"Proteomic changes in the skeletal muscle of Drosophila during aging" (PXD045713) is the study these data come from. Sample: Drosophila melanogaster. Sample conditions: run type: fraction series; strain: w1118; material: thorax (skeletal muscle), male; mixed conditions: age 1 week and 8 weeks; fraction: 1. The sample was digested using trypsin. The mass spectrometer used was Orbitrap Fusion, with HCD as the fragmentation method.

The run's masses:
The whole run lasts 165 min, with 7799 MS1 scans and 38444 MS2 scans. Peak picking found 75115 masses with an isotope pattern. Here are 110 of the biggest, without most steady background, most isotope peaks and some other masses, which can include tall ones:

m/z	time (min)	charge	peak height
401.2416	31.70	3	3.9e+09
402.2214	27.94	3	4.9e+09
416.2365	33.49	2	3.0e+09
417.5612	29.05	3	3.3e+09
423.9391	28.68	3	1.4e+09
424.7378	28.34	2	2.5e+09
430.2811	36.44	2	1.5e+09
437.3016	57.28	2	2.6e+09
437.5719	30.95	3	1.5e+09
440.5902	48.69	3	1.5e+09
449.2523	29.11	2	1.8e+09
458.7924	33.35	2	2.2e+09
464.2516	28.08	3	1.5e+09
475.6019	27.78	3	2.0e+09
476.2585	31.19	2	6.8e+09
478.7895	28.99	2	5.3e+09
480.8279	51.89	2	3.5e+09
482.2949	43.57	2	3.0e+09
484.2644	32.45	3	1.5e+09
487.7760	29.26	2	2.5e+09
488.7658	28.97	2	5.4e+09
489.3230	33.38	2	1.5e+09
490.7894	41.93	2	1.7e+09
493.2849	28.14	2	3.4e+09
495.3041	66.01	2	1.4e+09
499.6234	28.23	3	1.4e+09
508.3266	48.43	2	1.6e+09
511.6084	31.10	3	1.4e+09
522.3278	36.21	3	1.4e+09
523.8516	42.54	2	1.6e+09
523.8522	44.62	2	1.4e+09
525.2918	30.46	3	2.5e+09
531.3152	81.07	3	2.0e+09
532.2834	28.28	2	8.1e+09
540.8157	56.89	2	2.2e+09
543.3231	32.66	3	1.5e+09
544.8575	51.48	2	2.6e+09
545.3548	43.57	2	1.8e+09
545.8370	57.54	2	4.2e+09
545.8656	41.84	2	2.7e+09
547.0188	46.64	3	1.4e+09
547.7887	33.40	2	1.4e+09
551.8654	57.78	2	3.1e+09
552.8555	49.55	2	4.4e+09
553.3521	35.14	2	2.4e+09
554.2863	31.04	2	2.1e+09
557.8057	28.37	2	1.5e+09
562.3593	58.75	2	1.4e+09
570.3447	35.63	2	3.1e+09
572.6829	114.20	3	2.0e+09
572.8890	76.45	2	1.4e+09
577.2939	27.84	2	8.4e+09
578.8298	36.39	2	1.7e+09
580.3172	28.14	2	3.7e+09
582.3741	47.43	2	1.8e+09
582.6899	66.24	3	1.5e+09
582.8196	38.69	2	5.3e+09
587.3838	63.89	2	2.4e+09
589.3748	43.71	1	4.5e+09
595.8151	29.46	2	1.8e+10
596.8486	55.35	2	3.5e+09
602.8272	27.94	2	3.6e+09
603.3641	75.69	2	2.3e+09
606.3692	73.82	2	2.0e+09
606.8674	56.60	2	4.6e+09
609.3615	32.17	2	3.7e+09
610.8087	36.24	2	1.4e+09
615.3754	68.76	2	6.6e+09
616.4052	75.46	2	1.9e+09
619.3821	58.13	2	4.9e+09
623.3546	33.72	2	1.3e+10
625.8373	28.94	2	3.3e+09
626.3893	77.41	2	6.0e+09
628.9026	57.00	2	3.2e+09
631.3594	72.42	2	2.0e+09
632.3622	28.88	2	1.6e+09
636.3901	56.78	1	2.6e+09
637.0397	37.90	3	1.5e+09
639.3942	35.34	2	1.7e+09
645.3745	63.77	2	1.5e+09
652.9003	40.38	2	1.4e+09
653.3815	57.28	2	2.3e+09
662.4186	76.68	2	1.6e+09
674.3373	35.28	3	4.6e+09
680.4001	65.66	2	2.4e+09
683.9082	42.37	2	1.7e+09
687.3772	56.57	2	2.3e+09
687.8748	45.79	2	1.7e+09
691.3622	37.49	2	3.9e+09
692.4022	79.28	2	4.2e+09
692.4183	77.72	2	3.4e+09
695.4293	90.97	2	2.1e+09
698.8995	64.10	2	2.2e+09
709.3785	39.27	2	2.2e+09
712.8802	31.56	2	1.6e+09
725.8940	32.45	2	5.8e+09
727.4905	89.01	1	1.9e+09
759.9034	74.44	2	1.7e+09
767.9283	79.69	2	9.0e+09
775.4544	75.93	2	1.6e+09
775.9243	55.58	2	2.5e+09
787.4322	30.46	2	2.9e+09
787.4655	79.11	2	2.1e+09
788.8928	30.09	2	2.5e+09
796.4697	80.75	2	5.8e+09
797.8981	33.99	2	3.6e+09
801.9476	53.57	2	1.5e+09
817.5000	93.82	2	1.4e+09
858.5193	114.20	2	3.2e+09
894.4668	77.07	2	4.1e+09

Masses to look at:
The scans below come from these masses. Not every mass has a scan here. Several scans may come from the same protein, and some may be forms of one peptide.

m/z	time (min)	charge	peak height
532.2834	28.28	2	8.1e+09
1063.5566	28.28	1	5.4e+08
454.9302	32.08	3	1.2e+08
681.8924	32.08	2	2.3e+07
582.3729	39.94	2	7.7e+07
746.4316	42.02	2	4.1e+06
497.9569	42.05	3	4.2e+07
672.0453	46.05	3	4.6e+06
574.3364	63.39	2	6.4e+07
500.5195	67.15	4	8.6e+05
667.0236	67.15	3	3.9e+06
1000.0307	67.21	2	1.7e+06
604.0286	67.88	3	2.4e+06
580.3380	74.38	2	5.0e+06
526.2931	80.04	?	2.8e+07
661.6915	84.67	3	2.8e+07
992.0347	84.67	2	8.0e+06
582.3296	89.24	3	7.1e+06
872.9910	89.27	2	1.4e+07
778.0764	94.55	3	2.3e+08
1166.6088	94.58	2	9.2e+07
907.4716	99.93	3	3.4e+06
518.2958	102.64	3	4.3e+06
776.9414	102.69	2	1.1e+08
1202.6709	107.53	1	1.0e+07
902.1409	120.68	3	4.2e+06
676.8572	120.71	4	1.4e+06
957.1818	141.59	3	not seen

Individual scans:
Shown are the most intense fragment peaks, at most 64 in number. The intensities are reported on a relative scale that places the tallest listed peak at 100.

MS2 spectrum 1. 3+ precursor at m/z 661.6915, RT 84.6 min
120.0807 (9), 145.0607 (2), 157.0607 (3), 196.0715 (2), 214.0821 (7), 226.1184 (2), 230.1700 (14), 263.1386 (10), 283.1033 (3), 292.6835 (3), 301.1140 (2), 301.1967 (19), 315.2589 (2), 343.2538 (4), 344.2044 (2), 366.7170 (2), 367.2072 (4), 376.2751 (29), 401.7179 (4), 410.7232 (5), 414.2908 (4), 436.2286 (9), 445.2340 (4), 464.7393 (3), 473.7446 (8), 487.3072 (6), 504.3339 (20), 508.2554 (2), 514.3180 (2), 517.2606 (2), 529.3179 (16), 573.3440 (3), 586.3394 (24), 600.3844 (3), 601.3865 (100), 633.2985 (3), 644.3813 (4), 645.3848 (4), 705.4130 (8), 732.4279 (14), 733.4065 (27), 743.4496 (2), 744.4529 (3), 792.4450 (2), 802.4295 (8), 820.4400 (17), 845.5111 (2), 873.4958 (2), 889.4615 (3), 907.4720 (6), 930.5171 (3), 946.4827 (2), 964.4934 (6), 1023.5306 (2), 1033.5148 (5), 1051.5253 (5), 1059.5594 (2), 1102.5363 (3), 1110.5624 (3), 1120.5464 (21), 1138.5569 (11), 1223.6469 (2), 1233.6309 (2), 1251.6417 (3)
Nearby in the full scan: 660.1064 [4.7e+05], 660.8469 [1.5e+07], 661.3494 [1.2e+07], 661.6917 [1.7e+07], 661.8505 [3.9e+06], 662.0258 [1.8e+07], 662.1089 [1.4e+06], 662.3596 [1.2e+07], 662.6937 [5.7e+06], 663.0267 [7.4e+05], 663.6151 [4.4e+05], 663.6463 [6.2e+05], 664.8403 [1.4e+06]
Peak annotations:
ion	m/z
y1 +K(tmt)	376.28
y2 +Q	504.33
y3 +P	601.39
y3^2+	301.20
y4 +M	732.43
y4^2+	366.72
y5 +L	845.51
b1 +(tmt)-L	343.25
b2 +A	414.29
b3 +D	529.32
b4 +G	586.34
b5 +F	733.41
b6 +S	820.44
b7 +S	907.47
b8 +G	964.49
b9 +S	1051.53
b10 +S	1138.56
b11 +L	1251.64
y2-NH3	487.31
y3-NH3^2+	292.68
b6-H2O	802.43
b7-H2O	889.46
b8-H2O	946.48
b9-H2O	1033.51
b10-H2O	1120.55
b11-H2O	1233.63
a1	315.26
a5	705.41
a6	792.45
a9	1023.53
a10	1110.56
a11	1223.65
internal SG	145.06
internal PQ	226.12
immonium F	120.08
cleaved tag	230.17
Peptide call: (tmt)-LADGFSSGSSLMPQK(tmt)
P(correct): 99%
Other possibilities: none

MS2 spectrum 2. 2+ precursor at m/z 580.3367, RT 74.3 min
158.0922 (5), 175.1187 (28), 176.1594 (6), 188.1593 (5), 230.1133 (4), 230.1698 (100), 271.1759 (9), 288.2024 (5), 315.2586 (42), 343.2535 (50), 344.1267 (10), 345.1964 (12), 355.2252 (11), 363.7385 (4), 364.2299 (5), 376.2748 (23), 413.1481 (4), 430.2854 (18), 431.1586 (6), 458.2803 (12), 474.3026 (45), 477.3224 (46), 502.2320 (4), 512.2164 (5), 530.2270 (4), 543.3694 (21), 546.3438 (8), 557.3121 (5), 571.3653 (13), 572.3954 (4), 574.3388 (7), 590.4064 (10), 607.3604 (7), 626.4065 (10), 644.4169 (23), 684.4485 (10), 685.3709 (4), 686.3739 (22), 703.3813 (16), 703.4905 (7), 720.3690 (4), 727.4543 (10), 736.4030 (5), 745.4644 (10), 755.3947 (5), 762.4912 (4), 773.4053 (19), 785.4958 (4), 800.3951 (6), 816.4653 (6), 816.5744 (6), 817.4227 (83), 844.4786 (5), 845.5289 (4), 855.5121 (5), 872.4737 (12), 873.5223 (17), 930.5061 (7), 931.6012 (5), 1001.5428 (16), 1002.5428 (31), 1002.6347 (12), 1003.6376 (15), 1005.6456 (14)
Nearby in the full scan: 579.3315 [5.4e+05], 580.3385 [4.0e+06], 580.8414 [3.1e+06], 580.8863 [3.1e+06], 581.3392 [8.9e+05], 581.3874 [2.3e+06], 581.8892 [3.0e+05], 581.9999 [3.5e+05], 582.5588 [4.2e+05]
Peak annotations:
ion	m/z
y1 +R	175.12
y2 +L	288.20
y4 +SV	474.30
y6 +MD	720.37
y7 +P	817.42
b1 +(tmt)-I	343.25
b4 +PMD	686.37
b5 +S	773.41
b6 +V	872.47
y1-NH3	158.09
y2-NH3	271.18
y7-NH3	800.40
b5-H2O	755.39
a1	315.26
a6	844.48
internal PMD	344.13
internal PMDS	431.16
internal PMDSV	530.23
cleaved tag	230.17
Peptide call: (tmt)-IPMDSVLR
P(correct): 99%
Other possibilities: none

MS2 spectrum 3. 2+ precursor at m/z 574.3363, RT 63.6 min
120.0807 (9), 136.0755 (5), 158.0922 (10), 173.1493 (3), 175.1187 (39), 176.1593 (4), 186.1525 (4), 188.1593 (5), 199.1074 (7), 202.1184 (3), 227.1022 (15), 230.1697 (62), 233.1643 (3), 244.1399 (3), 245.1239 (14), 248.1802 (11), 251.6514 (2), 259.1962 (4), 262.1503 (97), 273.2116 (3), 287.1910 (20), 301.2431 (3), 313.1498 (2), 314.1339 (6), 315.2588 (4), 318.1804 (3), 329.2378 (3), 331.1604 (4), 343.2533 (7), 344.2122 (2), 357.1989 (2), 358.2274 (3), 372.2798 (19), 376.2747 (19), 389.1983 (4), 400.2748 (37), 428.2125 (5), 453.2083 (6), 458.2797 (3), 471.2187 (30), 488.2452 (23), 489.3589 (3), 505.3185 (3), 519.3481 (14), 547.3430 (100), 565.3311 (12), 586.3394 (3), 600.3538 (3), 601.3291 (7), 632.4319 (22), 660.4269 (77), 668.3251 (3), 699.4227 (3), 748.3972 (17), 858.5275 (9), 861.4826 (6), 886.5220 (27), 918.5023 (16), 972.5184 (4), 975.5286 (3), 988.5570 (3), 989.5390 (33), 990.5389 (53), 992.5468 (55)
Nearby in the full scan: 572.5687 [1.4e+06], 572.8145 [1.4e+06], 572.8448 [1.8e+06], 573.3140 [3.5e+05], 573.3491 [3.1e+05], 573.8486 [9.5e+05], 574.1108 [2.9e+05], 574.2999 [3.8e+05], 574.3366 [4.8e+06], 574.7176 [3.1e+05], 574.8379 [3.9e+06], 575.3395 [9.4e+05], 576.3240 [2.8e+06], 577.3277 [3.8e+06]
Peak annotations:
ion	m/z
y1 +R	175.12
y2 +S	262.15
y4 +PE	488.25
y5 +I	601.33
y6 +F	748.40
y7 +I	861.48
b1 +(tmt)-G	287.19
b2 +I	400.27
b3 +F	547.34
b4 +I	660.43
b6 +PE	886.52
y1-NH3	158.09
y2-H2O	244.14
y2-NH3	245.12
y4-NH3	471.22
a1	259.20
a2	372.28
a3	519.35
a4	632.43
a6	858.53
prec-H2O^2+	565.33
internal PE-CO	199.11
internal PE	227.10
internal PES	314.13
immonium F	120.08
cleaved tag	230.17
Peptide call: (tmt)-GIFIPESR
P(correct): 99%
Other possibilities: none

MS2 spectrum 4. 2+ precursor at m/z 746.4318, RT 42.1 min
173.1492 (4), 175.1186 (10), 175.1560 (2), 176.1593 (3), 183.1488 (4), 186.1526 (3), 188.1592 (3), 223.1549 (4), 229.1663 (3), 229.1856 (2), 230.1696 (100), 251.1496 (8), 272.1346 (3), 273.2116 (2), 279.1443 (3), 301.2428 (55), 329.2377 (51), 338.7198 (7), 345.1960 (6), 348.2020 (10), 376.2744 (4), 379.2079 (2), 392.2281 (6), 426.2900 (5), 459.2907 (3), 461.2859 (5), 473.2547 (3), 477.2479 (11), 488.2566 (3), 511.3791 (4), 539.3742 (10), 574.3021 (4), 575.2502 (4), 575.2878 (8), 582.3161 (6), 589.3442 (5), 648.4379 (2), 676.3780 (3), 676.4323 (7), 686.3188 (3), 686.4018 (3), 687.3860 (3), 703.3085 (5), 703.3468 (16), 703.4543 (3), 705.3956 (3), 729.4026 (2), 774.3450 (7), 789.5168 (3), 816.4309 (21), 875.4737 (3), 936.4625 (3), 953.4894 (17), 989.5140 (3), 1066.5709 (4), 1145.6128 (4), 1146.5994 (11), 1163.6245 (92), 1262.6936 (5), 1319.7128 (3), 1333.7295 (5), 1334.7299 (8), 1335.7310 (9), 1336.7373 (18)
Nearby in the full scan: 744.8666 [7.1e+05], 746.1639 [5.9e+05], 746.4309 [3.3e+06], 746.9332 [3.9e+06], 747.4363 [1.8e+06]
Peak annotations:
ion	m/z
y1 +R	175.12
y4 +AQN	488.26
y5 +S	575.29
y6 +Q	703.35
y7 +L	816.43
y8 +H	953.49
y8^2+	477.25
y9 +I	1066.57
y10 +P	1163.62
y10^2+	582.32
b1 +(tmt)-V	329.24
b2 +P	426.29
b3 +I	539.37
b4 +H	676.43
b5 +L	789.52
b6^2+ +Q	459.29
y2-NH3	272.13
y5-H2O^2+	279.14
y6-NH3	686.32
y8-NH3	936.46
y10-H2O	1145.61
y10-NH3	1146.60
a1	301.24
a3	511.38
a4	648.44
internal IH-CO	223.15
internal IH	251.15
internal PIH	348.20
internal HLQ	379.21
internal PIHL	461.29
internal PIHLQ	589.34
internal PIHLQS	676.38
cleaved tag	230.17
Peptide call: (tmt)-VPIHLQSAQNR
P(correct): 99%
Other possibilities: none

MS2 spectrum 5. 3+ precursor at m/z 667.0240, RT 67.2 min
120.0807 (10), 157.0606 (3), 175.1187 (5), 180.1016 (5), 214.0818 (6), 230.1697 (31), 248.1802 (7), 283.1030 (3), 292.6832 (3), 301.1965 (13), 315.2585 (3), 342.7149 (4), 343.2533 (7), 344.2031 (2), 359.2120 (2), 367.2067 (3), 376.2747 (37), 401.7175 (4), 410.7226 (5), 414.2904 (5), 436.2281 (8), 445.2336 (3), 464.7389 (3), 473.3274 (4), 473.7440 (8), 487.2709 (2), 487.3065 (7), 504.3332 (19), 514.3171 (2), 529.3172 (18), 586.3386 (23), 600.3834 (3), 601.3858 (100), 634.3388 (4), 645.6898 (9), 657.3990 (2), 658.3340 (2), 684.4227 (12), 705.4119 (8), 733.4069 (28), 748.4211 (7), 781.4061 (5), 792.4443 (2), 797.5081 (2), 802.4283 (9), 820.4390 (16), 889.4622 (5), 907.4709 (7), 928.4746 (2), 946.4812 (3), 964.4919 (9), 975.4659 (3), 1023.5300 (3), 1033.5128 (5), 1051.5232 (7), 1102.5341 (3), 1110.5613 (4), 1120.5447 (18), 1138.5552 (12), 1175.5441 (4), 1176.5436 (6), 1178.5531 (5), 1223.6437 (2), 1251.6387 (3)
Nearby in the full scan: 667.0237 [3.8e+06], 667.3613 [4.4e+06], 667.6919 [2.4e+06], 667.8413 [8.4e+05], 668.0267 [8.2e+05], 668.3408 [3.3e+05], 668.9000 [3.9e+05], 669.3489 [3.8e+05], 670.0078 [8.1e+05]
Against scan 1, the neutral mass is about 16.00 Da heavier. Shared peaks include scan 1's b8, b9, b10, b11, y1, y2, y3 and y3^2+. Shifted by that mass: that scan's y4 to 748.42.
Peak annotations:
ion	m/z
y1 +K(tmt)	376.27
y2 +Q	504.33
y3 +P	601.39
y3^2+	301.20
y4 +M(ox)	748.42
b1 +(tmt)-L	343.25
b2 +A	414.29
b3 +D	529.32
b4 +G	586.34
b5 +F	733.41
b6 +S	820.44
b7 +S	907.47
b8 +G	964.49
b9 +S	1051.52
b10 +S	1138.56
b11 +L	1251.64
y2-NH3	487.31
y3-NH3^2+	292.68
y4-CH4SO	684.42
y5-CH4SO	797.51
b6-H2O	802.43
b7-H2O	889.46
b8-H2O	946.48
b9-H2O	1033.51
b10-H2O	1120.54
a1	315.26
a5	705.41
a6	792.44
a9	1023.53
a10	1110.56
a11	1223.64
prec-CH4SO^3+	645.69
immonium F	120.08
cleaved tag	230.17
Peptide call: (tmt)-LADGFSSGSSLM(ox)PQK(tmt)
P(correct): 99%
Other possibilities: none
Likely co-fragmented peptide: (tmt)-EQFFFGSSR [z=2] - y1 175.12, b2 487.27, b3 634.34, b4 781.41, b5 928.47, y8 975.47

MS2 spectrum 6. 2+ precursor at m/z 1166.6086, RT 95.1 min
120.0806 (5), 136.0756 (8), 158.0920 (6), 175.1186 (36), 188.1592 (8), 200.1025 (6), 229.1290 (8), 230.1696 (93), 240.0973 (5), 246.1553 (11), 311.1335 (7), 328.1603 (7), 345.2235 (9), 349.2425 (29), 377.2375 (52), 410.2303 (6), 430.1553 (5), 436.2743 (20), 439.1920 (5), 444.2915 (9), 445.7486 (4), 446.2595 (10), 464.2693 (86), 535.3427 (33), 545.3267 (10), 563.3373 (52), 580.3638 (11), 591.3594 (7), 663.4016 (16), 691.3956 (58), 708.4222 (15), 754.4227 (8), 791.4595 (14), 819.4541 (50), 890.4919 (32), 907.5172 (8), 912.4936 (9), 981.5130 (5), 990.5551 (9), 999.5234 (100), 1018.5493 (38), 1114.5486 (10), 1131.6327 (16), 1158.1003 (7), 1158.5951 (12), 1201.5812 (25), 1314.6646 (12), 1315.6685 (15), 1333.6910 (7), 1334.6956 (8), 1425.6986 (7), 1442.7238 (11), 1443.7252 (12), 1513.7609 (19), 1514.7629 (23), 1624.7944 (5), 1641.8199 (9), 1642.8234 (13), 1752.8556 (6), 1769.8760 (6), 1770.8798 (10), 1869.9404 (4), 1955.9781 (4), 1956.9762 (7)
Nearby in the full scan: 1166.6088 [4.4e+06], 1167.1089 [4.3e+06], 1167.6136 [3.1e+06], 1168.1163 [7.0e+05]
Peak annotations:
ion	m/z
y1 +R	175.12
y2 +A	246.16
y3 +V	345.22
y4 +V	444.29
y5 +F	591.36
y6 +Y	754.42
y8 +GT	912.49
y9 +S	999.52
y10 +D	1114.55
y11 +S	1201.58
y12 +I	1314.66
y13 +Q	1442.72
y14 +A	1513.76
y15 +Q	1641.82
y16 +Q	1769.88
y18 +SV	1955.98
b1 +(tmt)-F	377.24
b2 +S	464.27
b3 +V	563.34
b4 +Q	691.40
b5 +Q	819.45
b6 +A	890.49
b7 +Q	1018.55
b8 +I	1131.63
b10 +SD	1333.69
y1-NH3	158.09
y2-NH3	229.13
y9-H2O	981.51
y13-NH3	1425.70
y15-NH3	1624.79
y16-NH3	1752.86
b2-H2O	446.26
b3-H2O	545.33
a1	349.24
a2	436.27
a3	535.34
a4	663.40
a5	791.46
a7	990.56
prec-NH3^2+	1158.10
internal QA	200.10
internal QQA	328.16
immonium F	120.08
immonium Y	136.08
cleaved tag	230.17
prec-NH3^2+ M+1	1158.60
y12 M+1	1315.67
b10 M+1	1334.70
y13 M+1	1443.73
y14 M+1	1514.76
y15 M+1	1642.82
y16 M+1	1770.88
y18 M+1	1956.98
Peptide call: (tmt)-FSVQQAQISDSGTYFVVAR
P(correct): 99%
Other possibilities: none

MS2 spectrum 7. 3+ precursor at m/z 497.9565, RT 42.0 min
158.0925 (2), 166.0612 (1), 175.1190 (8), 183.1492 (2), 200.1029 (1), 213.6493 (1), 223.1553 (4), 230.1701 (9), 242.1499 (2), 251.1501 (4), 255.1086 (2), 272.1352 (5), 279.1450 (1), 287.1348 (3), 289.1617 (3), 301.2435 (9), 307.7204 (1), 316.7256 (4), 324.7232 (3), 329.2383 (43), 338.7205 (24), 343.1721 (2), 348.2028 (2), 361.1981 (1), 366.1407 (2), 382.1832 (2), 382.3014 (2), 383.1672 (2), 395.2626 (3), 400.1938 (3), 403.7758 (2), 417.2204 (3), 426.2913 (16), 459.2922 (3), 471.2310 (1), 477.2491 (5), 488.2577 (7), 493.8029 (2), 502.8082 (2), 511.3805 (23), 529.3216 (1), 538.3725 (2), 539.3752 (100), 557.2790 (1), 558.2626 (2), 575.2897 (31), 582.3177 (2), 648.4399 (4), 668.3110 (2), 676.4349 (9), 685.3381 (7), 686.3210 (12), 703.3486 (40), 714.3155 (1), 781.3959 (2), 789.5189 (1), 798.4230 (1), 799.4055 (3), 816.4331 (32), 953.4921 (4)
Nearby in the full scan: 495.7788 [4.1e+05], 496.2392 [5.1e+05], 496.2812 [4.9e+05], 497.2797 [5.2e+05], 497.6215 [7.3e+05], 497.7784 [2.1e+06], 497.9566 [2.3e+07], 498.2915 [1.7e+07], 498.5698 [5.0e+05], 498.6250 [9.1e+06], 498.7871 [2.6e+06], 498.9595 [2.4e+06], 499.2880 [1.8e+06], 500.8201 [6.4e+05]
The same neutral mass as scan 4, in a different charge state and at about the same time. Shared peaks include that scan's y1, y4, y5, y6, y7, y8, y8^2+ and y10^2+.
Peak annotations:
ion	m/z
y1 +R	175.12
y2 +N	289.16
y3 +Q	417.22
y4 +A	488.26
y5 +S	575.29
y6 +Q	703.35
y7 +L	816.43
y8 +H	953.49
y8^2+	477.25
y10^2+ +PI	582.32
b1 +(tmt)-V	329.24
b2 +P	426.29
b3 +I	539.38
b4 +H	676.43
b4^2+	338.72
b5 +L	789.52
b5^2+	395.26
b6^2+ +Q	459.29
b7^2+ +S	502.81
y1-NH3	158.09
y2-NH3	272.14
y3-NH3	400.19
y4-NH3	471.23
y5-H2O	557.28
y5-NH3	558.26
y5-H2O^2+	279.15
y6-H2O	685.34
y6-NH3	686.32
y6-H2O^2+	343.17
y7-H2O	798.42
y7-NH3	799.41
b7-H2O^2+	493.80
b8-H2O^2+	529.32
a1	301.24
a3	511.38
a4	648.44
internal AQ	200.10
internal IH-CO	223.16
internal LQ	242.15
internal IH	251.15
internal QSA	287.13
internal PIH	348.20
cleaved tag	230.17
Peptide call: (tmt)-VPIHLQSAQNR
P(correct): 99%
Other possibilities: none

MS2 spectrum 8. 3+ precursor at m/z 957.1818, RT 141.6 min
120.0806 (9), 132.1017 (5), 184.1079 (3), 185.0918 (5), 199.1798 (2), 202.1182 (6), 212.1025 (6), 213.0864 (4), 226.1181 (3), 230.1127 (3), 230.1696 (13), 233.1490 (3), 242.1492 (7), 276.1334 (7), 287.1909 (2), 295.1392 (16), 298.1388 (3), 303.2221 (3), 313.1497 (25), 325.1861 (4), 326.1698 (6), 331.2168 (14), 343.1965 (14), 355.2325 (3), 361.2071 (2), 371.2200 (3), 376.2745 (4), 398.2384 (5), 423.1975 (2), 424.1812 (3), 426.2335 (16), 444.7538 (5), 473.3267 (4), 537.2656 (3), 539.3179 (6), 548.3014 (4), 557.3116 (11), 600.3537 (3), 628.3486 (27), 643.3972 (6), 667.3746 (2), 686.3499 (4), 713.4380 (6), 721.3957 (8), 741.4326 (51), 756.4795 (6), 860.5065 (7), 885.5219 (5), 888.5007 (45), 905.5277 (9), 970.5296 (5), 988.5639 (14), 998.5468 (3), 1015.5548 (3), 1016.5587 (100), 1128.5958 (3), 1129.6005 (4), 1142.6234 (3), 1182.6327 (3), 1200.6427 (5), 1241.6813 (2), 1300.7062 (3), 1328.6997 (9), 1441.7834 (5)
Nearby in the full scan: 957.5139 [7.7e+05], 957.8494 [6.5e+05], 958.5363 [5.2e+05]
Peak annotations:
ion	m/z
y9	970.53
y11 +SA	1128.60
y12 +L	1241.68
b4	643.40
b5 +L	756.48
b6 +E	885.52
b8 +QE	1142.62
cleaved tag	230.17
y11 M+1	1129.60
Peptide call: (tmt)-VNSLLEQELNQMLSAPQLATSTPR
P(correct): 85%
Other possibilities: none

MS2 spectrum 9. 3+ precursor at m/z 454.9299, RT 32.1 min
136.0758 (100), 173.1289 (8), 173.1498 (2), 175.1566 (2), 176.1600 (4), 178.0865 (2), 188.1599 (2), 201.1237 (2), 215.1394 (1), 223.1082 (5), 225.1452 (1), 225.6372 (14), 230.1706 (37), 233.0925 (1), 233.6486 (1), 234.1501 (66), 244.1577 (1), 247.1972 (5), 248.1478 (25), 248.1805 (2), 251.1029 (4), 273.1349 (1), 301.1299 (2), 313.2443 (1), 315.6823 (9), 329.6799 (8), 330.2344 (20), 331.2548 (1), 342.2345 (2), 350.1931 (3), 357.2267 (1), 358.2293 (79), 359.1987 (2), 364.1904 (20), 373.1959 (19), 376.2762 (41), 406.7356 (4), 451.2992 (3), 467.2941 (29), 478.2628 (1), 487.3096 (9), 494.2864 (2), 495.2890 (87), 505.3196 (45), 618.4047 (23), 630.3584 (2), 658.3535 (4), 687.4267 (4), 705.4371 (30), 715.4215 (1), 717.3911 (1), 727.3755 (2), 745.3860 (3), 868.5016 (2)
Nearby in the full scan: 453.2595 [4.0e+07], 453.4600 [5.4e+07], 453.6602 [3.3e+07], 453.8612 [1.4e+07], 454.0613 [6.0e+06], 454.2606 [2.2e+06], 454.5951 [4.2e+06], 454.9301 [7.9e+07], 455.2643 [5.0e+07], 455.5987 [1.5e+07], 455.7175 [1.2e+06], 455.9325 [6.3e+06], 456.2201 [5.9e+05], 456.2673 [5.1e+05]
Peak annotations:
ion	m/z
y1 +K(tmt)	376.28
y2 +E	505.32
y3 +L	618.40
y4 +S	705.44
y5 +Y	868.50
b1 +(tmt)-Q	358.23
b2 +H	495.29
b2^2+	248.15
b3 +Y	658.35
b3^2+	329.68
b4 +S	745.39
b4^2+	373.20
y2-H2O	487.31
y2-H2O^2+	244.16
y4-H2O	687.43
b2-NH3	478.26
b4-H2O	727.38
b4-H2O^2+	364.19
a1	330.23
a2	467.29
a3	630.36
a4	717.39
internal SL-CO	173.13
internal SL	201.12
internal YS-CO	223.11
internal YS-H2O	233.09
internal YS	251.10
internal HY-CO	273.13
internal HY	301.13
immonium Y	136.08
cleaved tag	230.17
Peptide call: (tmt)-QHYSLEK(tmt)
P(correct): 99%
Other possibilities: none

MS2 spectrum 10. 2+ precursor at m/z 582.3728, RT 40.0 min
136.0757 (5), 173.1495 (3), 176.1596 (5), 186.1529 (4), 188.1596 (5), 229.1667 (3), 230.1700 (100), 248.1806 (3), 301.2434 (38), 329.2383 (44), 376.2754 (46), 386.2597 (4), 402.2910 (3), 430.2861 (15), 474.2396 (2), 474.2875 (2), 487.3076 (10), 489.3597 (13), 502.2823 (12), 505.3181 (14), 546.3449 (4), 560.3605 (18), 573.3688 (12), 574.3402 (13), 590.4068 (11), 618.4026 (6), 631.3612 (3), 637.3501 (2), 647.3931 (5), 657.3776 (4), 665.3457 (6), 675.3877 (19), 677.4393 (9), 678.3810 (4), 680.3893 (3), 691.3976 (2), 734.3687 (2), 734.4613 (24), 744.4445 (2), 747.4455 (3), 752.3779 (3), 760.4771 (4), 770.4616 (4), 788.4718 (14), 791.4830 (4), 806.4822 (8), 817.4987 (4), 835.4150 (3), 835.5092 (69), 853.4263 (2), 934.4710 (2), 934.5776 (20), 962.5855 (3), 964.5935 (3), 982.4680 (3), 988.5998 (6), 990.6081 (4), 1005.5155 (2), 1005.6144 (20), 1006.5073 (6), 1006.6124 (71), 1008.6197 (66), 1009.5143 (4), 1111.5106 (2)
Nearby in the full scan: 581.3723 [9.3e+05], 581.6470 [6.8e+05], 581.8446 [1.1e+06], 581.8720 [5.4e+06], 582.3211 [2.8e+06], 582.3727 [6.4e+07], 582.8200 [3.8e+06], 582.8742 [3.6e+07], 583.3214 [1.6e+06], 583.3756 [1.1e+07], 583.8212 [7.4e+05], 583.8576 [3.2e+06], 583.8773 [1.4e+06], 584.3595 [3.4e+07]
Peak annotations:
ion	m/z
y1 +K(tmt)	376.28
y2 +L	489.36
y3 +T	590.41
y4 +S	677.44
y5 +G	734.46
y6 +T	835.51
b1 +(tmt)-V	329.24
b2 +T	430.29
b3 +G	487.31
b4 +S	574.34
b5 +T	675.39
b6 +L	788.47
y6-H2O	817.50
b5-H2O	657.38
b6-H2O	770.46
a1	301.24
a2	402.29
a4	546.34
a5	647.39
a6	760.48
prec-H2O^2+	573.37
cleaved tag	230.17
Peptide call: (tmt)-VTGSTLK(tmt)
P(correct): 99%
Other possibilities: none

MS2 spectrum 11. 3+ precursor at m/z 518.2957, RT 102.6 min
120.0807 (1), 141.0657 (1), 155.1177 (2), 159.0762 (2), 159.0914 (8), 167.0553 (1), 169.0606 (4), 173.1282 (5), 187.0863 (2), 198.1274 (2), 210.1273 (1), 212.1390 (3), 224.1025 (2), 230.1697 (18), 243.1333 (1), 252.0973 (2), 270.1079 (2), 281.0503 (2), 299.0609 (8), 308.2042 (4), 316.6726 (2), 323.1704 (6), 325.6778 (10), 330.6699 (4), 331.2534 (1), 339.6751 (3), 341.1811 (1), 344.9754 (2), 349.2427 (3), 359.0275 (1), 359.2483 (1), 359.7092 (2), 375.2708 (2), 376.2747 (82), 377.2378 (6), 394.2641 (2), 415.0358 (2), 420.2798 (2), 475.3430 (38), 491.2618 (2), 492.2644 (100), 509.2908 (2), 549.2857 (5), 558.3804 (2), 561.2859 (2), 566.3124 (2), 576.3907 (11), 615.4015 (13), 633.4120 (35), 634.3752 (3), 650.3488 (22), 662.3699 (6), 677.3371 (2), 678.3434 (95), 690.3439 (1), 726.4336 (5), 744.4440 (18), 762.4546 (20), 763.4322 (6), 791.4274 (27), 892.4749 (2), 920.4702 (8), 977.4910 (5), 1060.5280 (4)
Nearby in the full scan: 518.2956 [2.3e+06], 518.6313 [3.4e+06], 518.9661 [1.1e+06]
Peak annotations:
ion	m/z
y1 +K(tmt)	376.27
y2 +V	475.34
y3 +T	576.39
y4 +G	633.41
y5 +E	762.45
b1 +(tmt)-F	377.24
b2 +D	492.26
b3 +W	678.34
b4 +I	791.43
b5 +E	920.47
b6 +G	977.49
y1-NH3	359.25
y3-H2O	558.38
y4-H2O	615.40
y4-H2O^2+	308.20
y5-H2O	744.44
b7-H2O	1060.53
a1	349.24
a3	650.35
a4	763.43
a5	892.47
internal GT-H2O	141.07
internal GT	159.08
internal IE	243.13
immonium F	120.08
immonium W	159.09
cleaved tag	230.17
Peptide call: (tmt)-FDWIEGTVK(tmt)
P(correct): 99%
Other possibilities: none

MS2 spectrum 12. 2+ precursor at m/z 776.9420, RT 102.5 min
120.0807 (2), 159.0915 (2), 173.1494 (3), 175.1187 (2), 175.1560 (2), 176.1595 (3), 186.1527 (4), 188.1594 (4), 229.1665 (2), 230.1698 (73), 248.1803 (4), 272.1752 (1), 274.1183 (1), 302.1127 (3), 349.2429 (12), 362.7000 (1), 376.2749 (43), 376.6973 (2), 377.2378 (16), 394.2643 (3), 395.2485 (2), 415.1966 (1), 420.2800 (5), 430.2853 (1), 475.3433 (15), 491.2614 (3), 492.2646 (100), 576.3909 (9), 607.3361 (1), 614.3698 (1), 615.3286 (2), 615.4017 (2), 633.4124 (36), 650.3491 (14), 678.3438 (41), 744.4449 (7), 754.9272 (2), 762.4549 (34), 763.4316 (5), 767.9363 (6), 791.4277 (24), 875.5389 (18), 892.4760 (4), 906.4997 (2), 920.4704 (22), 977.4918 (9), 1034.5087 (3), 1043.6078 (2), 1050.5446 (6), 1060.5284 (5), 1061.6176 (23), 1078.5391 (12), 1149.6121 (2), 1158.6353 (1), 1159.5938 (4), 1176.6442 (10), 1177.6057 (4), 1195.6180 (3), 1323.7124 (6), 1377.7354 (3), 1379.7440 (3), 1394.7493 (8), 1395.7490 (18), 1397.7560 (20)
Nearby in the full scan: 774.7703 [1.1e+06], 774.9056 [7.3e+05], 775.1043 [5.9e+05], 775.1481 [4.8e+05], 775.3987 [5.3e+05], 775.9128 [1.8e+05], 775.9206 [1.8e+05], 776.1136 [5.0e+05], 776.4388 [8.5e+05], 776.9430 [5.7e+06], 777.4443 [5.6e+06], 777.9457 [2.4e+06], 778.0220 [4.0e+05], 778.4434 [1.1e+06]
Same neutral mass as scan 11, at another charge and at about the same time. Shared peaks include scan 11's b4, b5, b6, y1, y2, y3, y4 and y5.
Peak annotations:
ion	m/z
y1 +K(tmt)	376.27
y2 +V	475.34
y3 +T	576.39
y4 +G	633.41
y5 +E	762.45
y6 +I	875.54
y7 +W	1061.62
y8 +D	1176.64
b1 +(tmt)-F	377.24
b2 +D	492.26
b3 +W	678.34
b4 +I	791.43
b5 +E	920.47
b6 +G	977.49
b7 +T	1078.54
b8 +V	1177.61
y4-H2O	615.40
y5-H2O	744.44
y7-H2O	1043.61
y8-H2O	1158.64
b7-H2O	1060.53
b8-H2O	1159.59
a1	349.24
a3	650.35
a4	763.43
a5	892.48
a7	1050.54
a8	1149.61
prec-H2O^2+	767.94
internal DW-CO	274.12
internal DW	302.11
internal DWI	415.20
immonium F	120.08
immonium W	159.09
cleaved tag	230.17
Peptide call: (tmt)-FDWIEGTVK(tmt)
P(correct): 99%
Other possibilities: none

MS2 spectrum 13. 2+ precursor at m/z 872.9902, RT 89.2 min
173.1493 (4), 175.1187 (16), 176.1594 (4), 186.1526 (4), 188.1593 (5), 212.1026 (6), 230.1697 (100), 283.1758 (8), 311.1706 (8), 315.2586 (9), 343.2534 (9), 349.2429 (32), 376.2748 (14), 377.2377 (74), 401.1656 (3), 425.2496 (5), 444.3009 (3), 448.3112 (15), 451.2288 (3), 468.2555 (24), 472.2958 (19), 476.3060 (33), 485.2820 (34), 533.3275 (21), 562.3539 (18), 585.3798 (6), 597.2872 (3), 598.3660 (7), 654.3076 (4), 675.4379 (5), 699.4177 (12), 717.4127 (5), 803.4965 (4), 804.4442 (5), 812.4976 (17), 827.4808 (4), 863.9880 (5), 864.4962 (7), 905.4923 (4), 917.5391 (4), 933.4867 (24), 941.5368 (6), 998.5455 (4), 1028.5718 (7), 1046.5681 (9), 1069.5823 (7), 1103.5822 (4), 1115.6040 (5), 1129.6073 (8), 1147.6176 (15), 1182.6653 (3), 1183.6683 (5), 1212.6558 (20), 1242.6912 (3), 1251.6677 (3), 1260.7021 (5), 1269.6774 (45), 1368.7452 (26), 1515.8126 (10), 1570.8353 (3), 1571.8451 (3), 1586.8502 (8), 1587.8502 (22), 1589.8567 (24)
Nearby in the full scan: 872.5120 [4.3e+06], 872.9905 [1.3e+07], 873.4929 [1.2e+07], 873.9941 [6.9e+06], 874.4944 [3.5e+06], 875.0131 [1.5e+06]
Peak annotations:
ion	m/z
y1 +R	175.12
y5	485.28
y6 +I	598.37
y7 +T	699.42
y8 +I	812.50
y9 +E	941.54
y10 +S	1028.57
y11 +S	1115.60
y12 +P	1212.66
y13 +G	1269.68
y14 +V	1368.75
b1 +(tmt)-F	377.24
b2 +V	476.31
b3 +G	533.33
b5 +PS	717.41
b6 +S	804.44
b7 +E	933.49
b8 +I	1046.57
b9 +T	1147.62
b10 +I	1260.70
y5-NH3	468.26
y13-H2O	1251.67
b9-H2O	1129.61
b10-H2O	1242.69
a1	349.24
a2	448.31
a7	905.49
prec-H2O^2+	863.99
internal PGG	212.10
internal PGGV	311.17
internal PSSE	401.17
cleaved tag	230.17
prec-H2O^2+ M+1	864.50
Peptide call: (tmt)-FVGPSSEITIPGGVR
P(correct): 99%
Other possibilities: none

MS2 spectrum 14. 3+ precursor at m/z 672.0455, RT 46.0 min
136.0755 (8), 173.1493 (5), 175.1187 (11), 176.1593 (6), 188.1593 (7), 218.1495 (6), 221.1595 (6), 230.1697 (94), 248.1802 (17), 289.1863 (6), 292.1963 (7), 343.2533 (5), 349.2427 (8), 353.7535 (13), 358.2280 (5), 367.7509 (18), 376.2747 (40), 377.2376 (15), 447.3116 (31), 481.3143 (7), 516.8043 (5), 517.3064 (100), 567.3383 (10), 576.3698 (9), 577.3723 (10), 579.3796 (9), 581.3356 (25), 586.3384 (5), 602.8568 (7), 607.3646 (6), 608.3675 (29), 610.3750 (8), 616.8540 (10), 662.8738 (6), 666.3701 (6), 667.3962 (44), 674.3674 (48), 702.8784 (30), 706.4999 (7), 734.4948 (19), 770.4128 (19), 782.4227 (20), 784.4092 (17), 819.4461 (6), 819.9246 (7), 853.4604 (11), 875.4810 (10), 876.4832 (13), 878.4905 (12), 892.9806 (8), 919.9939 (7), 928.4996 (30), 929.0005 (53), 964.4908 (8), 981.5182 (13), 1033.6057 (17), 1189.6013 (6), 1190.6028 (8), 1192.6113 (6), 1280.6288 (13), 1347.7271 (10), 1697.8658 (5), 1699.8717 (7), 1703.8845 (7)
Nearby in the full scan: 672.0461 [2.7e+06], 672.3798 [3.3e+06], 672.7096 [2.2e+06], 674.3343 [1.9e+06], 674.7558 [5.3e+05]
Peak annotations:
ion	m/z
y1 +K(tmt)	376.27
y2 +A	447.31
y3 +Y	610.38
y4 +G	667.40
y5 +D	782.42
y6 +A	853.46
y7 +Q	981.52
y10 +PSD	1280.63
y11^2+ +K(tmt)	819.45
b1 +(tmt)-F	377.24
b2 +K(tmt)	734.49
b2^2+	367.75
b5 +PSD	1033.61
b5^2+	517.31
b6^2+ +Q	581.34
b7^2+ +A	616.85
b8 +D	1347.73
b8^2+	674.37
b9^2+ +G	702.88
b10^2+ +Y	784.41
b11^2+ +A	819.92
y7-NH3	964.49
a1	349.24
a2	706.50
prec-NH3^3+	666.37
immonium Y	136.08
cleaved tag	230.17
Peptide call: (tmt)-FK(tmt)PSDQADGYAK(tmt)
P(correct): 99%
Other possibilities: none

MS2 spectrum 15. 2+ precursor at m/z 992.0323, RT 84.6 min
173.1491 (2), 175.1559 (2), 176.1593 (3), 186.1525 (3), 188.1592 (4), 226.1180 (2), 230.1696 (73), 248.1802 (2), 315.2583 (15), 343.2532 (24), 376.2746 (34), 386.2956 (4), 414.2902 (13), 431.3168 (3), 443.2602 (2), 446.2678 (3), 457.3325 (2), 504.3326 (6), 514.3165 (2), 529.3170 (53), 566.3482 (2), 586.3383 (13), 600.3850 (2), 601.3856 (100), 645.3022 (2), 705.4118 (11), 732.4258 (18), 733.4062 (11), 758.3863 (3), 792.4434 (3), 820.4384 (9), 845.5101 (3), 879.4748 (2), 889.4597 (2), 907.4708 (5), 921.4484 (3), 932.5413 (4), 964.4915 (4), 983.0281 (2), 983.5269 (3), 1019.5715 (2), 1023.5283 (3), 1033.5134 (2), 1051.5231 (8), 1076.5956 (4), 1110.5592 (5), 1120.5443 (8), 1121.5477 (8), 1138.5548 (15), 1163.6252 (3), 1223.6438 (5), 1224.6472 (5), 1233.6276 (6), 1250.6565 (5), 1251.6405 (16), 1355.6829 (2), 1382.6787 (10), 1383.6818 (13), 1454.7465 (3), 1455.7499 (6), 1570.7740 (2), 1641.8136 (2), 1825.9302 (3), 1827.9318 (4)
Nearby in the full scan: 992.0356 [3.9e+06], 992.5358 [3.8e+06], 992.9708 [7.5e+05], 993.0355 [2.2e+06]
The same neutral mass as scan 1, at another charge and at about the same time. The peaks in common include scan 1's b9, b10, b11, y1, y2, y3, y4 and y5.
Peak annotations:
ion	m/z
y1 +K(tmt)	376.27
y2 +Q	504.33
y3 +P	601.39
y4 +M	732.43
y5 +L	845.51
y6 +S	932.54
y7 +S	1019.57
y8 +G	1076.60
y9 +S	1163.63
y10 +S	1250.66
y12 +GF	1454.75
b1 +(tmt)-L	343.25
b2 +A	414.29
b3 +D	529.32
b4 +G	586.34
b5 +F	733.41
b6 +S	820.44
b7 +S	907.47
b8 +G	964.49
b9 +S	1051.52
b10 +S	1138.55
b11 +L	1251.64
b12 +M	1382.68
b7-H2O	889.46
b9-H2O	1033.51
b10-H2O	1120.54
b11-H2O	1233.63
a1	315.26
a2	386.30
a5	705.41
a6	792.44
a7	879.47
a9	1023.53
a10	1110.56
a11	1223.64
prec-H2O^2+	983.03
prec-NH3^2+	983.53
internal PQ	226.12
cleaved tag	230.17
b10-H2O M+1	1121.55
a11 M+1	1224.65
b12 M+1	1383.68
y12 M+1	1455.75
Peptide call: (tmt)-LADGFSSGSSLMPQK(tmt)
P(correct): 99%
Other possibilities: none

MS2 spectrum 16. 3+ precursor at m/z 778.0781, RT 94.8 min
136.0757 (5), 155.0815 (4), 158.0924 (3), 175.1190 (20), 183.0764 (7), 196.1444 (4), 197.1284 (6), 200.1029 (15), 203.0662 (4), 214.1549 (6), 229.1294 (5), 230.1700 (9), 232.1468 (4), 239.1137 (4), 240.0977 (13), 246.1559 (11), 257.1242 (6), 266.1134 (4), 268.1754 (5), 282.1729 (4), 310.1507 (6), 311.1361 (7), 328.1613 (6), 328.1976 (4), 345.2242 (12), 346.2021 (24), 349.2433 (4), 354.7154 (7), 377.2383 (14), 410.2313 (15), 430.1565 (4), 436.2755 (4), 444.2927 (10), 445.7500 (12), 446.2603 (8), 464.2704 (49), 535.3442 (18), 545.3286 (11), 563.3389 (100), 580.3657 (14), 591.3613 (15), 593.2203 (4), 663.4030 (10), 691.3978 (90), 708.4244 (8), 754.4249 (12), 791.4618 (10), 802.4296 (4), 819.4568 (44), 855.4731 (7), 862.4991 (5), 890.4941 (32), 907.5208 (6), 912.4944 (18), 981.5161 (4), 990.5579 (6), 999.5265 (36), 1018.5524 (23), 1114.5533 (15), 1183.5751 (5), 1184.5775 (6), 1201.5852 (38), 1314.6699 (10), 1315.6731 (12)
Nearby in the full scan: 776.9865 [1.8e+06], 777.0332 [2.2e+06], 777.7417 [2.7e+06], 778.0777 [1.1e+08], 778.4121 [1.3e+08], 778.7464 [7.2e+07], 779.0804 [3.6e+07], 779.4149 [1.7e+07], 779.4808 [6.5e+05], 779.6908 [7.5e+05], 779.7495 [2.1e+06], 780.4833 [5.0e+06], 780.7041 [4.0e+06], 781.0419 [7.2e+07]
The same neutral mass as scan 6, at another charge and at about the same time. The peaks in common include that scan's y4, y5, y6, y8, y9, y10, y11 and y12.
Peak annotations:
ion	m/z
y1 +R	175.12
y2 +A	246.16
y3 +V	345.22
y4 +V	444.29
y5 +F	591.36
y6 +Y	754.42
y7 +T	855.47
y8 +G	912.49
y9 +S	999.53
y10 +D	1114.55
y11 +S	1201.59
y12 +I	1314.67
b1 +(tmt)-F	377.24
b2 +S	464.27
b3 +V	563.34
b4 +Q	691.40
b5 +Q	819.46
b6 +A	890.49
b7 +Q	1018.55
y1-NH3	158.09
y2-NH3	229.13
y3-NH3	328.20
y9-H2O	981.52
y11-H2O	1183.58
b2-H2O	446.26
b3-H2O	545.33
b5-NH3	802.43
b10-H2O	1315.67
a1	349.24
a2	436.28
a3	535.34
a4	663.40
a5	791.46
a6	862.50
a7	990.56
internal QA	200.10
internal SD	203.07
internal QQ	257.12
internal QQA	328.16
immonium Y	136.08
cleaved tag	230.17
y11-H2O M+1	1184.58
Peptide call: (tmt)-FSVQQAQISDSGTYFVVAR
P(correct): 99%
Other possibilities: none

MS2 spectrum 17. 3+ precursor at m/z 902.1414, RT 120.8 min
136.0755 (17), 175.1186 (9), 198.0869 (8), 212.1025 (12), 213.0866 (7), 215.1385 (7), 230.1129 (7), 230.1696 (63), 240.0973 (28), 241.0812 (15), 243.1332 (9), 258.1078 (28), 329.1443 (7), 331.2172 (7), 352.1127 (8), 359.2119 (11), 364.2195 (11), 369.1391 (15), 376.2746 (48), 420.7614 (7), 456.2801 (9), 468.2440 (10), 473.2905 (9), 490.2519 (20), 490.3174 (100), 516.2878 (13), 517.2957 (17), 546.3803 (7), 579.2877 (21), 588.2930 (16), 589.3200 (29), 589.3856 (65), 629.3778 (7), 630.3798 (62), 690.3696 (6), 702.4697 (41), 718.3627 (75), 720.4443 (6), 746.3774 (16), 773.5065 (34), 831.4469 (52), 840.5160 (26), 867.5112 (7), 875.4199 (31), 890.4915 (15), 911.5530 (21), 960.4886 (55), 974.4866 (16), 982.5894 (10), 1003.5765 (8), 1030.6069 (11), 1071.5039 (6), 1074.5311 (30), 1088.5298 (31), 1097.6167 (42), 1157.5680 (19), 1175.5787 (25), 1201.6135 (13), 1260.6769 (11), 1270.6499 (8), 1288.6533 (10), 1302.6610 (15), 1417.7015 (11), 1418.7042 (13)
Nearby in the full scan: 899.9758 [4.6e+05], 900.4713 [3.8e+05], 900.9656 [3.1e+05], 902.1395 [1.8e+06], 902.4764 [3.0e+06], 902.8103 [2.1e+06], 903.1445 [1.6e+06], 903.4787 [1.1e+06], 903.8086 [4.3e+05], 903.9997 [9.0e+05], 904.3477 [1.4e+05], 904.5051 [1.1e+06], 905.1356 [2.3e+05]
Peak annotations:
ion	m/z
y1 +K(tmt)	376.27
y2 +N	490.32
y3 +V	589.39
y4 +L	702.47
y5 +A	773.51
y7 +QE	1030.61
b1 +(tmt)-E	359.21
b2 +M	490.25
b3 +V	589.32
b4 +E	718.36
b5 +L	831.45
b6 +E	960.49
b7 +N	1074.53
b8 +T	1175.58
b9 +L	1288.65
b10 +E	1417.70
y2-NH3	473.29
b8-H2O	1157.57
b9-H2O	1270.65
a1	331.22
a4	690.37
internal TL	215.14
internal EQ-CO	230.11
internal EQ-H2O	240.10
internal EL	243.13
internal EQ	258.11
internal QEA	329.14
cleaved tag	230.17
b10 M+1	1418.70
Peptide call: (tmt)-EMVELENTLEQEQEALVNK(tmt)
P(correct): 99%
Other possibilities: none

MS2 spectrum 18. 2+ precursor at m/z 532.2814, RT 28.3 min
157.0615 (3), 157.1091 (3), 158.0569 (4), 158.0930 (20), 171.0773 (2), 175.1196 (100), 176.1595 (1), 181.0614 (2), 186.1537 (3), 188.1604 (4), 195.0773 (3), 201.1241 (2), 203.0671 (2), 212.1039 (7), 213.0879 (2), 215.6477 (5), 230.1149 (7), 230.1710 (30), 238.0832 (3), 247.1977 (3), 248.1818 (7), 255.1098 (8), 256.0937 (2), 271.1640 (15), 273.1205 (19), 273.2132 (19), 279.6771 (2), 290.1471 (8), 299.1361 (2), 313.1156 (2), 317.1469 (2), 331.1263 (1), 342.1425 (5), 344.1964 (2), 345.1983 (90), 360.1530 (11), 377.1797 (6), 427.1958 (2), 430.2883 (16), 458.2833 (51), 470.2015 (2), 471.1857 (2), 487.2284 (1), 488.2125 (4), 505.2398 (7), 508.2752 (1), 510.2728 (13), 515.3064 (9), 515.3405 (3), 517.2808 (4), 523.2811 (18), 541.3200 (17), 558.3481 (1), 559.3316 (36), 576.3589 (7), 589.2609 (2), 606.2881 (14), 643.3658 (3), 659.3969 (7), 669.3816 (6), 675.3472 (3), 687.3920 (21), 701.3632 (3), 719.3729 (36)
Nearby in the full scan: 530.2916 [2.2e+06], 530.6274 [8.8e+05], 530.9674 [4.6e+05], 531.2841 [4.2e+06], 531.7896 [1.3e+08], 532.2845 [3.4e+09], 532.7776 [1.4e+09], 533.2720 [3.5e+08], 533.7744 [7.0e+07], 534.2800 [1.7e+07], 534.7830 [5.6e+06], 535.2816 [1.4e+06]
Peak annotations:
ion	m/z
y1 +R	175.12
y2 +D	290.15
y3 +S	377.18
y4 +Q	505.24
y5 +T	606.29
y6 +I	719.37
b1 +(tmt)-D	345.20
b2 +I	458.28
b3 +T	559.33
b4 +Q	687.39
y1-H2O	157.11
y1-NH3	158.09
y2-NH3	273.12
y3-NH3	360.15
y4-H2O	487.23
y4-NH3	488.21
y5-NH3	589.26
y6-H2O	701.36
b3-H2O	541.32
b4-H2O	669.38
a2	430.29
a4	659.40
prec-H2O^2+	523.28
internal SD	203.07
internal TQ-H2O	212.10
internal TQ	230.11
internal TQS-H2O	299.14
internal QSD-H2O	313.12
internal TQS	317.15
internal QSD	331.13
cleaved tag	230.17
Peptide call: (tmt)-DITQSDR
P(correct): 99%
Other possibilities: none

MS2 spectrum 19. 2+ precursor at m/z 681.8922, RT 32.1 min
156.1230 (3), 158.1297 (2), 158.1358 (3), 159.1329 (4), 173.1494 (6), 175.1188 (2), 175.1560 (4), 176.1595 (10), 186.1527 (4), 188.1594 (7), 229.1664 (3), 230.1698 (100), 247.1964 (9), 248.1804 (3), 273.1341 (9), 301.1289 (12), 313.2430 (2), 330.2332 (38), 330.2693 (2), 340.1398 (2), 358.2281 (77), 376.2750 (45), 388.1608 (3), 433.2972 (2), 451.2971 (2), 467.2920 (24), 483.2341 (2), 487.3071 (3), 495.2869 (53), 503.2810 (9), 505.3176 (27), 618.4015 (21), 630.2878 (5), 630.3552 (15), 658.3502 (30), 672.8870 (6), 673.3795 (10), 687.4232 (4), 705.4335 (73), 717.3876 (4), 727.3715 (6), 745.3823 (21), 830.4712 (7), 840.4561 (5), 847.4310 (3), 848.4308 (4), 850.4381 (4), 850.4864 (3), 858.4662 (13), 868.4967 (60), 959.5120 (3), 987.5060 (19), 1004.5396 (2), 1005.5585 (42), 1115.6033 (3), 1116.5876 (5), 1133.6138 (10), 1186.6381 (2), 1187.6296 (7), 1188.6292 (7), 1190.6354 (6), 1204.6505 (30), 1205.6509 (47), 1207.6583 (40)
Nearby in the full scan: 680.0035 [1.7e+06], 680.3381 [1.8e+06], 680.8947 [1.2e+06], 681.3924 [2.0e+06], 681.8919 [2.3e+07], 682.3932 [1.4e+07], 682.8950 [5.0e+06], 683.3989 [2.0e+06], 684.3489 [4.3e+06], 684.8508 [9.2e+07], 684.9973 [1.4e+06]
Same neutral mass as scan 9, in a different charge state and at about the same time. Recurring here: scan 9's b2, b3, b4, y1, y2, y3, y4 and y5.
Peak annotations:
ion	m/z
y1 +K(tmt)	376.28
y2 +E	505.32
y3 +L	618.40
y4 +S	705.43
y5 +Y	868.50
y6 +H	1005.56
y6^2+	503.28
b1 +(tmt)-Q	358.23
b2 +H	495.29
b3 +Y	658.35
b4 +S	745.38
b5 +L	858.47
b6 +E	987.51
y2-H2O	487.31
y4-H2O	687.42
y5-H2O	850.49
b4-H2O	727.37
b5-H2O	840.46
a1	330.23
a2	467.29
a3	630.36
a4	717.39
a5	830.47
a6	959.51
prec-H2O^2+	672.89
prec-NH3^2+	673.38
internal HY-CO	273.13
internal HY	301.13
internal HYS	388.16
cleaved tag	230.17
Peptide call: (tmt)-QHYSLEK(tmt)
P(correct): 99%
Other possibilities: none

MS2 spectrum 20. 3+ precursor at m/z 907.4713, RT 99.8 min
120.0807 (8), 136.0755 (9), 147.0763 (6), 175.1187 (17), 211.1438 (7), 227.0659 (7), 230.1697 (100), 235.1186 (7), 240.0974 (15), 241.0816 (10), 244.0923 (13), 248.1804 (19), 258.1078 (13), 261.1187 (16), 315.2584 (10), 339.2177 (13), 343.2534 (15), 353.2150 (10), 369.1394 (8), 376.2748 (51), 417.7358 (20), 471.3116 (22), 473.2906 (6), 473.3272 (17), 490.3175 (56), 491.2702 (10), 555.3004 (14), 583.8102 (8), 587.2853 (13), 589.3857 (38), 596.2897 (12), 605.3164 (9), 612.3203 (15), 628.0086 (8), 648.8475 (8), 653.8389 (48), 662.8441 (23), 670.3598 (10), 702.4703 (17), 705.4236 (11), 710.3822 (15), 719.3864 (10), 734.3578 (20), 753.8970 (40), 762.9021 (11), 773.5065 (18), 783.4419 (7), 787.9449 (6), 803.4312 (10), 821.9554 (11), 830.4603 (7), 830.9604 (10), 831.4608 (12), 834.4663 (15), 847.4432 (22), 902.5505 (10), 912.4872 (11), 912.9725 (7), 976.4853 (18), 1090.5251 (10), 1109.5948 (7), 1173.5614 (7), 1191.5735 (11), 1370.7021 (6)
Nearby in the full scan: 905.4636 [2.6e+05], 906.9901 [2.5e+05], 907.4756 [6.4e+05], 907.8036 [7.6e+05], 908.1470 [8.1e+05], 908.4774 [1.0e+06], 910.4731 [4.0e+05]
Compared with scan 17, the neutral mass is about 15.99 Da heavier. The peaks in common include scan 17's y1, y2, y3, y4 and y5. Moved by the same mass: that scan's b3 to 605.32, b4 to 734.36, b5 to 847.44, b6 to 976.49, b7 to 1090.53.
Peak annotations:
ion	m/z
y1 +K(tmt)	376.27
y2 +N	490.32
y3 +V	589.39
y4 +L	702.47
y5 +A	773.51
y6 +E	902.55
b3 +(tmt)-EM(ox)V	605.32
b4 +E	734.36
b5 +L	847.44
b6 +E	976.49
b7 +N	1090.53
b8 +T	1191.57
y2-NH3	473.29
b4-CH4SO	670.36
b5-CH4SO	783.44
b6-CH4SO	912.49
b8-H2O	1173.56
cleaved tag	230.17
Peptide call: (tmt)-EM(ox)VELENTLEQEQEALVNK(tmt)
P(correct): 99%
Other possibilities: none

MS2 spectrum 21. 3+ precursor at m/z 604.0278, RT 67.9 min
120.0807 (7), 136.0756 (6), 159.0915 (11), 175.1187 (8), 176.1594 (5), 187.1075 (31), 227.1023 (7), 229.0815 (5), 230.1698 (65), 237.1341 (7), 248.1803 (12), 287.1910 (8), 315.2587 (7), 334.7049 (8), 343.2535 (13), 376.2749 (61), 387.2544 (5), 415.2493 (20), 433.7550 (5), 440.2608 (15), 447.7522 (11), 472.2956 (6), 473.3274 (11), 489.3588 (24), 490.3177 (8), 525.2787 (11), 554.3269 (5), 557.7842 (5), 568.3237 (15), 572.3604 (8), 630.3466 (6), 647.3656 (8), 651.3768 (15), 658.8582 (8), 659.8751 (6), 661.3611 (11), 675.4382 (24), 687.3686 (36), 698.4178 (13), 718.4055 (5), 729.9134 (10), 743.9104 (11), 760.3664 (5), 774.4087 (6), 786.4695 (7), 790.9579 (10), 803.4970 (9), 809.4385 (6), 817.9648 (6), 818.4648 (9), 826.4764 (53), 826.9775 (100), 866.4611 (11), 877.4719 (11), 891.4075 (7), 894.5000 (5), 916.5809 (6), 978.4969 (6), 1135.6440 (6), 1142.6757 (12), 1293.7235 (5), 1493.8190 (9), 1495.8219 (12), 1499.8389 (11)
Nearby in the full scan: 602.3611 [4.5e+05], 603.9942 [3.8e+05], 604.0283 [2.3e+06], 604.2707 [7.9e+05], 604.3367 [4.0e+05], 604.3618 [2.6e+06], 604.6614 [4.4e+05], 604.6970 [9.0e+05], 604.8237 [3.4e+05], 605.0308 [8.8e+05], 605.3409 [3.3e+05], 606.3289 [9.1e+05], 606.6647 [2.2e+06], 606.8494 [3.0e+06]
Peak annotations:
ion	m/z
y1 +K(tmt)	376.27
y2 +I	489.36
y3 +W	675.44
y4 +Q	803.50
y5 +I	916.58
y7 +PE	1142.68
y9^2+ +PR	698.42
b1 +(tmt)-G	287.19
b2 +Q	415.25
b4^2+ +PR	334.70
b6 +PE	894.50
b6^2+	447.75
b8 +IQ	1135.64
b8^2+	568.32
b9^2+ +W	661.36
y4-NH3	786.47
b4-NH3	651.38
b6-NH3	877.47
a2	387.25
immonium W	159.09
cleaved tag	230.17
Peptide call: (tmt)-GQPRPEIQWIK(tmt)
P(correct): 99%
Other possibilities: none

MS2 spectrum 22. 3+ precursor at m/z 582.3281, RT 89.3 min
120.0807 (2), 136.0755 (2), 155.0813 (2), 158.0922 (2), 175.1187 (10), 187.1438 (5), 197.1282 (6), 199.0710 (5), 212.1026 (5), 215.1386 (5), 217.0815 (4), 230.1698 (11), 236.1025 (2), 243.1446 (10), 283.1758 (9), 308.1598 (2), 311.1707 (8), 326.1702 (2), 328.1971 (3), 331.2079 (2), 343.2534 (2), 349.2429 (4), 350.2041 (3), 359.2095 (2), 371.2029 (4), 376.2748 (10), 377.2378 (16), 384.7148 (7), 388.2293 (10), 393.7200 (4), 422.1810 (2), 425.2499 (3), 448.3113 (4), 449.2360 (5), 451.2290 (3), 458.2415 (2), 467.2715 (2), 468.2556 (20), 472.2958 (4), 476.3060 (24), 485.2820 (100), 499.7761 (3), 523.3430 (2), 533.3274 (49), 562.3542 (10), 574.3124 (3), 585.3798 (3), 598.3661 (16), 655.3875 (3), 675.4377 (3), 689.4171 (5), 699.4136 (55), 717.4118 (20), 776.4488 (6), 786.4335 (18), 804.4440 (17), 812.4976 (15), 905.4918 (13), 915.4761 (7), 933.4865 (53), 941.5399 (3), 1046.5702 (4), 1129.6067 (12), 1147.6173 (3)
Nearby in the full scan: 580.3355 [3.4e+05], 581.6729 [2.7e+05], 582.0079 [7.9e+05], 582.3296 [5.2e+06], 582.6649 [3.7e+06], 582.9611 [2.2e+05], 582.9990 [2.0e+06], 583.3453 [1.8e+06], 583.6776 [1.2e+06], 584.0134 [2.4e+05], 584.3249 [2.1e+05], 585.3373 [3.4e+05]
The same neutral mass as scan 13, at another charge and at about the same time. The peaks in common include scan 13's b8, b9, y1, y5, y6, y7, y8 and y9.
Peak annotations:
ion	m/z
y1 +R	175.12
y3 +GV	331.21
y4 +G	388.23
y5 +P	485.28
y5^2+	243.14
y6 +I	598.37
y7 +T	699.41
y8 +I	812.50
y9 +E	941.54
b1 +(tmt)-F	377.24
b2 +V	476.31
b3 +G	533.33
b5 +PS	717.41
b6 +S	804.44
b7 +E	933.49
b8 +I	1046.57
b9 +T	1147.62
y1-NH3	158.09
y4-NH3	371.20
y5-NH3	468.26
b6-H2O	786.43
b7-H2O	915.48
b9-H2O	1129.61
a1	349.24
a2	448.31
a5	689.42
a6	776.45
a7	905.49
internal GP	155.08
internal IT-CO	187.14
internal IT-H2O	197.13
internal SE-H2O	199.07
internal PGG	212.10
internal IT	215.14
internal SE	217.08
internal PGGV	311.17
immonium F	120.08
cleaved tag	230.17
Peptide call: (tmt)-FVGPSSEITIPGGVR
P(correct): 99%
Other possibilities: none

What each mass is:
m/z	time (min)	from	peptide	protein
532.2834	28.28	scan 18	(tmt)-DITQSDR	Strn-Mlck
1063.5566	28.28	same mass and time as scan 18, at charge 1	(tmt)-DITQSDR	Strn-Mlck
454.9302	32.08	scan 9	(tmt)-QHYSLEK(tmt)	Strn-Mlck
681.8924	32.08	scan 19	(tmt)-QHYSLEK(tmt)	Strn-Mlck
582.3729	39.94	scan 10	(tmt)-VTGSTLK(tmt)	FipoQ
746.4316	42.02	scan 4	(tmt)-VPIHLQSAQNR	CRMP
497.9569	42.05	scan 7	(tmt)-VPIHLQSAQNR	CRMP
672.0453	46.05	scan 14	(tmt)-FK(tmt)PSDQADGYAK(tmt)	Strn-Mlck
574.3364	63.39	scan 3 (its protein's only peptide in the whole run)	(tmt)-GIFIPESR	FI18012p1 (E1JGK3) (rests on one peptide)
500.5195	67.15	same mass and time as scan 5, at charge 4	(tmt)-LADGFSSGSSLM(ox)PQK(tmt)	Argl
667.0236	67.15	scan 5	(tmt)-LADGFSSGSSLM(ox)PQK(tmt)	Argl
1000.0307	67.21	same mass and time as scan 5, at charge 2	(tmt)-LADGFSSGSSLM(ox)PQK(tmt)	Argl
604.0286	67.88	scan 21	(tmt)-GQPRPEIQWIK(tmt)	Strn-Mlck
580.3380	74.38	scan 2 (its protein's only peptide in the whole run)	(tmt)-IPMDSVLR	Ssrp (rests on one peptide)
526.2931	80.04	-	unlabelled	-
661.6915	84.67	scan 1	(tmt)-LADGFSSGSSLMPQK(tmt)	Argl
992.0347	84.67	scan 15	(tmt)-LADGFSSGSSLMPQK(tmt)	Argl
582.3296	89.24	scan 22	(tmt)-FVGPSSEITIPGGVR	CRMP
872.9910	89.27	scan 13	(tmt)-FVGPSSEITIPGGVR	CRMP
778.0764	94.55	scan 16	(tmt)-FSVQQAQISDSGTYFVVAR	Strn-Mlck
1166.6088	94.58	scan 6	(tmt)-FSVQQAQISDSGTYFVVAR	Strn-Mlck
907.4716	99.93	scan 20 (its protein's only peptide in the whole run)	(tmt)-EM(ox)VELENTLEQEQEALVNK(tmt)	Ccdc6 (rests on one peptide)
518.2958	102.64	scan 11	(tmt)-FDWIEGTVK(tmt)	Argl
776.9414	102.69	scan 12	(tmt)-FDWIEGTVK(tmt)	Argl
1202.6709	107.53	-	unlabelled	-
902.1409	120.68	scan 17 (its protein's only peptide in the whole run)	(tmt)-EMVELENTLEQEQEALVNK(tmt)	Ccdc6 (rests on one peptide)
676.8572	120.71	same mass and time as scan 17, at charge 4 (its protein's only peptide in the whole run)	(tmt)-EMVELENTLEQEQEALVNK(tmt)	Ccdc6 (rests on one peptide)
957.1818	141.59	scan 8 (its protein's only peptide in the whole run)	(tmt)-VNSLLEQELNQMLSAPQLATSTPR	Uncharacterized protein, isoform A (Q9W3X2) (rests on one peptide)

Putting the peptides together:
- Scans 1, 5, 11, 12 and 15: 2 peptides of SD07650p (Argl, Q960C6). These scans cover residues 109-117 and 310-324 of its 503 residues.
- Scans 4, 7, 13 and 22: 2 peptides of dihydropyrimidinase (CRMP, Q8IPQ2). These scans cover residues 11-21 and 49-63 of its 594 residues.
- Scans 6, 9, 14, 16, 18, 19 and 21: 5 peptides of Stretchin-Mlck, isoform R (Strn-Mlck, A1ZA73). These scans cover residues 1633-1643, 1654-1665, 1702-1708, 1860-1866 and 1878-1896 of its 1918 residues.